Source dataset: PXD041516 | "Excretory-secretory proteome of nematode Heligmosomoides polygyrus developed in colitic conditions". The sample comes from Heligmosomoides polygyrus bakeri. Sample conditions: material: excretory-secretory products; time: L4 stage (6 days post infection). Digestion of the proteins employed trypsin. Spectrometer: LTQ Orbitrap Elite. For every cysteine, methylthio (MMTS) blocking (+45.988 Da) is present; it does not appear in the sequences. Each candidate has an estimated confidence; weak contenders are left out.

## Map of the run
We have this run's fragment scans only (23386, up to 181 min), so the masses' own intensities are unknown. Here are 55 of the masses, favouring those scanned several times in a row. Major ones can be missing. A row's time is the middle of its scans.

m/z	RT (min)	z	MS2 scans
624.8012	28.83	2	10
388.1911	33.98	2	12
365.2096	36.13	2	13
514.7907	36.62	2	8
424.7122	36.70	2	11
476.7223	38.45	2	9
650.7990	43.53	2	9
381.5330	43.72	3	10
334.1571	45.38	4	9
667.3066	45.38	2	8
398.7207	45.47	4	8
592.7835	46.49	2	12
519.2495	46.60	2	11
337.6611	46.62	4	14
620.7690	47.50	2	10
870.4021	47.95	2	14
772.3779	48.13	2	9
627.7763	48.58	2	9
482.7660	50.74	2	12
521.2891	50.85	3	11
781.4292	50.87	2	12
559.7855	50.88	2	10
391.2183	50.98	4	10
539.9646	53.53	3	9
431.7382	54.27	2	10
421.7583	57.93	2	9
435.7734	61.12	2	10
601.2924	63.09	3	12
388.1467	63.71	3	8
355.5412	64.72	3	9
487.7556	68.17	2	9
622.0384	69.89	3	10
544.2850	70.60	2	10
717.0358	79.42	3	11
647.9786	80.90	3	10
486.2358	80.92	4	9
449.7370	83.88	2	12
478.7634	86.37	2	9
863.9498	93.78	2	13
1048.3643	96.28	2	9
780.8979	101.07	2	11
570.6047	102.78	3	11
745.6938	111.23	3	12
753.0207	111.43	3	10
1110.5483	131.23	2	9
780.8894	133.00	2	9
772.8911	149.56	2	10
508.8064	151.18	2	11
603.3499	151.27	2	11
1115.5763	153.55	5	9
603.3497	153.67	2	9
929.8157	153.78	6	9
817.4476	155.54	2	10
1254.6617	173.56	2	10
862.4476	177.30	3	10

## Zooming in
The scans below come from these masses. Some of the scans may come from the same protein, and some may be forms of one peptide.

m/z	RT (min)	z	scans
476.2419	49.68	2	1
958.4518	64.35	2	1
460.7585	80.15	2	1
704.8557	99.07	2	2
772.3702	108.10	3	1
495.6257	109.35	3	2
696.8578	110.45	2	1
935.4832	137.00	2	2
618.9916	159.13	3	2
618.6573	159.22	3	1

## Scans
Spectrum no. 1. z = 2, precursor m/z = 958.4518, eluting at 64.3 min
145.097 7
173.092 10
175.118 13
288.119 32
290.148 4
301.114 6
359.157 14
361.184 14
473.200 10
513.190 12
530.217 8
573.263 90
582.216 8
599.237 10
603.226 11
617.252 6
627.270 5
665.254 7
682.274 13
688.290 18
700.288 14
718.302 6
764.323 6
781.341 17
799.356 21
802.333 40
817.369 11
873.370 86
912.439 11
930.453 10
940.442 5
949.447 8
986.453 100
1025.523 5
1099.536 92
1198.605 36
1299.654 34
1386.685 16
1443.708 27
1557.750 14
Assignment: TADANGSTVILANDPDADR (0.99)
Protein: PGM_PMM_III domain-containing protein (HPBE_LOCUS1529, A0A183F5T6)
Explained peaks: 175.118: y1, 290.148: y2, 361.184: y3, 573.263: y5, 688.290: y6, 802.333: y7, 873.370: y8, 986.453: y9, 1099.536: y10, 1198.605: y11, 1299.654: y12, 1386.685: y13, 1443.708: y14, 1557.750: y15, 173.092: b2, 288.119: b3, 359.157: b4, 473.200: b5, 530.217: b6, 617.252: b7, 718.302: b8, 817.369: b9, 930.453: b10, 513.190: b6-NH3, 599.237: b7-H2O, 700.288: b8-H2O, 799.356: b9-H2O, 912.439: b10-H2O, 1025.523: b11-H2O, 145.097: a2, 949.447: precursor-H2O^2, 301.114: int DAN

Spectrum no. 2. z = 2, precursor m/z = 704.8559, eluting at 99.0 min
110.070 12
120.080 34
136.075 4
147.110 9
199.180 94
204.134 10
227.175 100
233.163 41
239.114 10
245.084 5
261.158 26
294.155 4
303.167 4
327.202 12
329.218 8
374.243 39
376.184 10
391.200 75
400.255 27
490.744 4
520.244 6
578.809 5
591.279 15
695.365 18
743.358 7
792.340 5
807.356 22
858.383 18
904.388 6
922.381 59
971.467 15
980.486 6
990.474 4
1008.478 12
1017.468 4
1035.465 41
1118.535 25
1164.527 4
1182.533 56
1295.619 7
Assignment: ILFLDTDAEPM(+15.99)K (0.99)
Protein: Thioredoxin domain-containing protein (HPBE_LOCUS14986, A0A183G1C9)
Explained peaks: 147.110: y1, 391.200: y3, 520.244: y4, 591.279: y5, 807.356: y7, 922.381: y8, 1035.465: y9, 1182.533: y10, 1295.619: y11, 227.175: b2, 374.243: b3, 327.202: y3-CH4SO, 743.358: y7-CH4SO, 858.383: y8-CH4SO, 971.467: y9-CH4SO, 1118.535: y10-CH4SO, 1164.527: y10-H2O, 199.180: a2, 233.163: int LF-CO, 261.158: int LF, 376.184: int FLD, 120.080: immonium F

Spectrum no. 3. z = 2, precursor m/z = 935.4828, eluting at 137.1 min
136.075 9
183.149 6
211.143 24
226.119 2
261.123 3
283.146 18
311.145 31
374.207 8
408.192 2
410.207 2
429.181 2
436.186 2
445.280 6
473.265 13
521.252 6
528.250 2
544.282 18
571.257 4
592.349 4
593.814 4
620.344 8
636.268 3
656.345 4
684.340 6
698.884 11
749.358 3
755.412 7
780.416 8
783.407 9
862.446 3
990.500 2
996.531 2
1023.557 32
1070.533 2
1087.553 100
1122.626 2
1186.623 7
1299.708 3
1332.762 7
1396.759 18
Assignment: YFYPLVPQLIDAM(+15.99)QR (0.99)
Protein: Thioredoxin domain-containing protein (HPBE_LOCUS14986, A0A183G1C9)
Explained peaks: 521.252: y4, 749.358: y6, 862.446: y7, 990.500: y8, 1087.553: y9, 544.282: y9^2, 1186.623: y10, 593.814: y10^2, 1299.708: y11, 1396.759: y12, 698.884: y12^2, 780.416: y13^2, 571.257: b4, 684.340: b5, 783.407: b6, 1023.557: y9-CH4SO, 1070.533: y9-NH3, 1122.626: y10-CH4SO, 1332.762: y12-CH4SO, 283.146: a2, 656.345: a5, 755.412: a6, 183.149: int PL-CO, 211.143: int PL, 226.119: int PQ, 261.123: int YP, 374.207: int YPL, 408.192: int FYP, 136.075: immonium Y

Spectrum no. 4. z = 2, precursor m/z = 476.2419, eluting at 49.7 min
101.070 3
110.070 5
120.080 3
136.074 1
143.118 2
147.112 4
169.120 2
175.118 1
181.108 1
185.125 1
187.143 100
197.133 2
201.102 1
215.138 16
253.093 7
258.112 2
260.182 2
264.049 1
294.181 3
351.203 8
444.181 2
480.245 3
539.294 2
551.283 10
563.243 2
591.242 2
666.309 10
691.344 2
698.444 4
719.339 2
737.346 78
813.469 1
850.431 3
Assignment: TIADAEGFK (0.99)
Protein: PGM_PMM_III domain-containing protein (HPBE_LOCUS1529, A0A183F5T6)
Explained peaks: 147.112: y1, 294.181: y2, 351.203: y3, 480.245: y4, 551.283: y5, 666.309: y6, 737.346: y7, 850.431: y8, 215.138: b2, 719.339: y7-H2O, 187.143: a2, 120.080: immonium F

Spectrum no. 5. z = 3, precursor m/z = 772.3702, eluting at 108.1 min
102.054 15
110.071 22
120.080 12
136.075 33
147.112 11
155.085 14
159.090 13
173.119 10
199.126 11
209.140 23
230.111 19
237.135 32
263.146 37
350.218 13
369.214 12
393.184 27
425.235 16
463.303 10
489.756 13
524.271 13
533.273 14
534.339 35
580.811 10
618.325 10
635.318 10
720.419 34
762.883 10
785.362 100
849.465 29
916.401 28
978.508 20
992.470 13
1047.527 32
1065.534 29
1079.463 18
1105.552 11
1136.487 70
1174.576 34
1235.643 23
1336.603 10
Assignment: HVILAWEESIGYMPGHTMDK via the M+1 peak (0.99)
Protein: PGM_PMM_III domain-containing protein (HPBE_LOCUS1529, A0A183F5T6)
Explained peaks: 147.112: y1, 393.184: y3, 785.362: y7, 916.401: y8, 1079.463: y9, 1136.487: y10, 1336.603: y12, 237.135: b2, 350.218: b3, 463.303: b4, 534.339: b5, 720.419: b6, 849.465: b7, 425.235: b7^2, 978.508: b8, 489.756: b8^2, 1065.534: b9, 533.273: b9^2, 1235.643: b11, 618.325: b11^2, 1047.527: b9-H2O, 524.271: b9-H2O^2, 580.811: b10-H2O^2, 209.140: a2, 102.054: immonium E, 110.071: immonium H, 136.075: immonium Y, 159.090: immonium W

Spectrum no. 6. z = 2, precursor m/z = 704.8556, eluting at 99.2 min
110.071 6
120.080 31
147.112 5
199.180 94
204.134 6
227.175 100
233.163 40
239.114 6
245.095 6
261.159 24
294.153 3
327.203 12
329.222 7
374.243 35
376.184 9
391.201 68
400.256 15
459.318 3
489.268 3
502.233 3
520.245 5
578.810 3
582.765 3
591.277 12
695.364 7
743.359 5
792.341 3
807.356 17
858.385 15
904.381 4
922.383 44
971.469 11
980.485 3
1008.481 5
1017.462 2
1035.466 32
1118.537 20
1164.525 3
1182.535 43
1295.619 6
The same precursor as scan 2 and at about the same time. The peaks in common include scan 2's y3, y4, y5, y7, y8, y9, y10 and y11.
Assignment: ILFLDTDAEPM(+15.99)K (0.99)
Protein: Thioredoxin domain-containing protein (HPBE_LOCUS14986, A0A183G1C9)
Explained peaks: 147.112: y1, 391.201: y3, 520.245: y4, 591.277: y5, 807.356: y7, 922.383: y8, 1035.466: y9, 1182.535: y10, 1295.619: y11, 227.175: b2, 374.243: b3, 327.203: y3-CH4SO, 502.233: y4-H2O, 743.359: y7-CH4SO, 858.385: y8-CH4SO, 971.469: y9-CH4SO, 1017.462: y9-H2O, 1118.537: y10-CH4SO, 1164.525: y10-H2O, 582.765: y10-H2O^2, 199.180: a2, 233.163: int LF-CO, 245.095: int PM(+15.99), 261.159: int LF, 376.184: int FLD, 489.268: int LFLD, 120.080: immonium F

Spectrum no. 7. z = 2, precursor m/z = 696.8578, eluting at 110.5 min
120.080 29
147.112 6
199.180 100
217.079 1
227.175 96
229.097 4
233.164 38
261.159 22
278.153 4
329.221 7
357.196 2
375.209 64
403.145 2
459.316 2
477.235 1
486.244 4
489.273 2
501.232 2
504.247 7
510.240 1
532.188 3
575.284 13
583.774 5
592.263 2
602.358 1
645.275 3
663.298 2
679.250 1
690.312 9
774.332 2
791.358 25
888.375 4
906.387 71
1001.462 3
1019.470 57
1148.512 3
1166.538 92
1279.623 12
Against scan 6, this peptide measures about 16.00 Da lighter. The peaks in common include scan 6's b2 and y1. Moved by the same mass: that scan's y3 to 375.209, y4 to 504.247, y5 to 575.284, y7 to 791.358, y8 to 906.387.
Assignment: ILFLDTDAEPMK (0.99)
Protein: Thioredoxin domain-containing protein (HPBE_LOCUS14986, A0A183G1C9)
Explained peaks: 147.112: y1, 278.153: y2, 375.209: y3, 504.247: y4, 575.284: y5, 690.312: y6, 791.358: y7, 906.387: y8, 1019.470: y9, 510.240: y9^2, 1166.538: y10, 583.774: y10^2, 1279.623: y11, 227.175: b2, 602.358: b5, 357.196: y3-H2O, 486.244: y4-H2O, 774.332: y7-NH3, 888.375: y8-H2O, 1001.462: y9-H2O, 501.232: y9-H2O^2, 199.180: a2, 233.164: int LF-CO, 261.159: int LF, 403.145: int DTDA, 477.235: int FLDT, 489.273: int LFLD, 120.080: immonium F

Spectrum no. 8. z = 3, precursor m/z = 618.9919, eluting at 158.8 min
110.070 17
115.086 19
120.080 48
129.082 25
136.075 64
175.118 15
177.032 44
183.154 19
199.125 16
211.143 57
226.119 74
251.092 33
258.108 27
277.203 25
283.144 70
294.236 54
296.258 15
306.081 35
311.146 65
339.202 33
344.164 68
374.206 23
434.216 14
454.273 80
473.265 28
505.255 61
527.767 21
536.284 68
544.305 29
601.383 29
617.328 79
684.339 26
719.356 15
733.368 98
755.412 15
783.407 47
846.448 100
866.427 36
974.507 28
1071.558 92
Assignment: YFYPLVPQLIDAMQR via the M+1 peak (0.99)
Protein: Thioredoxin domain-containing protein (HPBE_LOCUS14986, A0A183G1C9)
Explained peaks: 175.118: y1, 434.216: y3, 505.255: y4, 733.368: y6, 846.448: y7, 974.507: y8, 1071.558: y9, 536.284: y9^2, 684.339: b5, 783.407: b6, 527.767: y9-NH3^2, 283.144: a2, 755.412: a6, 211.143: int PL, 226.119: int PQ, 339.202: int PQL, 374.206: int YPL, 120.080: immonium F, 136.075: immonium Y

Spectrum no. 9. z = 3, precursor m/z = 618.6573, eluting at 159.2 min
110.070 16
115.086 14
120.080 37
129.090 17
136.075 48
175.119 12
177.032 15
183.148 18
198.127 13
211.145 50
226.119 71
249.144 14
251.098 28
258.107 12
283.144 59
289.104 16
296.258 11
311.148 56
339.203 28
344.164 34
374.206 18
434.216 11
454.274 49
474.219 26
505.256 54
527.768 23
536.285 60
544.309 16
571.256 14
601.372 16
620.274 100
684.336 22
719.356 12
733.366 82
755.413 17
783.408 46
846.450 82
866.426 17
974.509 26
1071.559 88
Relative to scan 3, this peptide measures about 16.00 Da lighter. Recurring here: that scan's b4, b5 and b6. Shifted by that mass: that scan's y4 to 505.256, y6 to 733.366, y7 to 846.450, y8 to 974.509, y9 to 1071.559.
Assignment: YFYPLVPQLIDAMQR (0.99)
Protein: Thioredoxin domain-containing protein (HPBE_LOCUS14986, A0A183G1C9)
Explained peaks: 175.119: y1, 434.216: y3, 505.256: y4, 733.366: y6, 846.450: y7, 974.509: y8, 1071.559: y9, 536.285: y9^2, 571.256: b4, 684.336: b5, 783.408: b6, 527.768: y9-NH3^2, 283.144: a2, 755.413: a6, 183.148: int PL-CO, 211.145: int PL, 226.119: int PQ, 339.203: int PQL, 374.206: int YPL, 120.080: immonium F, 136.075: immonium Y

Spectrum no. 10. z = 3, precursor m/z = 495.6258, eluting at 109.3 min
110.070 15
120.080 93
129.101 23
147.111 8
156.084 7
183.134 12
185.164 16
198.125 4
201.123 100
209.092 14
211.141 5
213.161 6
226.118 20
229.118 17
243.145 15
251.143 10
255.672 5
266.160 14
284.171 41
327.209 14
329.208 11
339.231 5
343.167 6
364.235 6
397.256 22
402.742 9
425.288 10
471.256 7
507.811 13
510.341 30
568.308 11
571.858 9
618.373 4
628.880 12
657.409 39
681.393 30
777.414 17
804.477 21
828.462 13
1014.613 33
Assignment: DLNKPIFFLIHK (0.99)
Protein: Thioredoxin domain-containing protein (HPBE_LOCUS14986, A0A183G1C9)
Explained peaks: 147.111: y1, 284.171: y2, 397.256: y3, 510.341: y4, 255.672: y4^2, 657.409: y5, 329.208: y5^2, 804.477: y6, 402.742: y6^2, 1014.613: y8, 507.811: y8^2, 571.858: y9^2, 628.880: y10^2, 229.118: b2, 471.256: b4, 568.308: b5, 681.393: b6, 828.462: b7, 129.101: y1-H2O, 266.160: y2-H2O, 201.123: a2, 243.145: int NK, 364.235: int LIH, 110.070: immonium H, 120.080: immonium F

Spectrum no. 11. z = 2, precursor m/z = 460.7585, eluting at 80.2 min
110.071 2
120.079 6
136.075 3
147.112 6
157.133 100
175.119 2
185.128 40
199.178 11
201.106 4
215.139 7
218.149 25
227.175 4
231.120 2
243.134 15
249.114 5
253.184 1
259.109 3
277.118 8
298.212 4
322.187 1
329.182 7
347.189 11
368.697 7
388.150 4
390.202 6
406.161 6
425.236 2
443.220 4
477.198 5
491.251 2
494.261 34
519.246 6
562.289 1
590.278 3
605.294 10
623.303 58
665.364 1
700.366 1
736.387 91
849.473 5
Assignment: ALIEFEAK (0.99)
Protein: Thioredoxin domain-containing protein (HPBE_LOCUS14986, A0A183G1C9)
Explained peaks: 147.112: y1, 218.149: y2, 347.189: y3, 494.261: y4, 623.303: y5, 736.387: y6, 368.697: y6^2, 849.473: y7, 425.236: y7^2, 185.128: b2, 298.212: b3, 329.182: y3-H2O, 605.294: y5-H2O, 157.133: a2, 215.139: int IE-CO, 227.175: int LI, 243.134: int IE, 259.109: int EF-H2O, 277.118: int EF, 388.150: int EFE-H2O, 390.202: int IEF, 406.161: int EFE, 477.198: int EFEA, 519.246: int IEFE, 120.079: immonium F

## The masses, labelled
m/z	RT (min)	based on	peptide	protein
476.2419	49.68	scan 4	TIADAEGFK	PGM_PMM_III domain-containing protein (A0A183F5T6)
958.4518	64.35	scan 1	TADANGSTVILANDPDADR	PGM_PMM_III domain-containing protein (A0A183F5T6)
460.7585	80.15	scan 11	ALIEFEAK	Thioredoxin domain-containing protein (A0A183G1C9)
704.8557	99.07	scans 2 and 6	ILFLDTDAEPM(+15.99)K	Thioredoxin domain-containing protein (A0A183G1C9)
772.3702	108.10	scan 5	HVILAWEESIGYMPGHTMDK via the M+1 peak	PGM_PMM_III domain-containing protein (A0A183F5T6)
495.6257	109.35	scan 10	DLNKPIFFLIHK	Thioredoxin domain-containing protein (A0A183G1C9)
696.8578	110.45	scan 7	ILFLDTDAEPMK	Thioredoxin domain-containing protein (A0A183G1C9)
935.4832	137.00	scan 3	YFYPLVPQLIDAM(+15.99)QR	Thioredoxin domain-containing protein (A0A183G1C9)
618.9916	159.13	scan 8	YFYPLVPQLIDAMQR via the M+1 peak	Thioredoxin domain-containing protein (A0A183G1C9)
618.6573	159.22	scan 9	YFYPLVPQLIDAMQR	Thioredoxin domain-containing protein (A0A183G1C9)

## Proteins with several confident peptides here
- Scans 1, 4 and 5: 3 peptides of PGM_PMM_III domain-containing protein (HPBE_LOCUS1529, A0A183F5T6). These scans cover residues 88-106, 164-172 and 196-215 of its 234 residues.
- Scans 2, 3, 6, 7, 8, 9, 10 and 11: 4 peptides of Thioredoxin domain-containing protein (HPBE_LOCUS14986, A0A183G1C9). These scans cover residues 26-37, 92-103 and 115-137 of its 180 residues.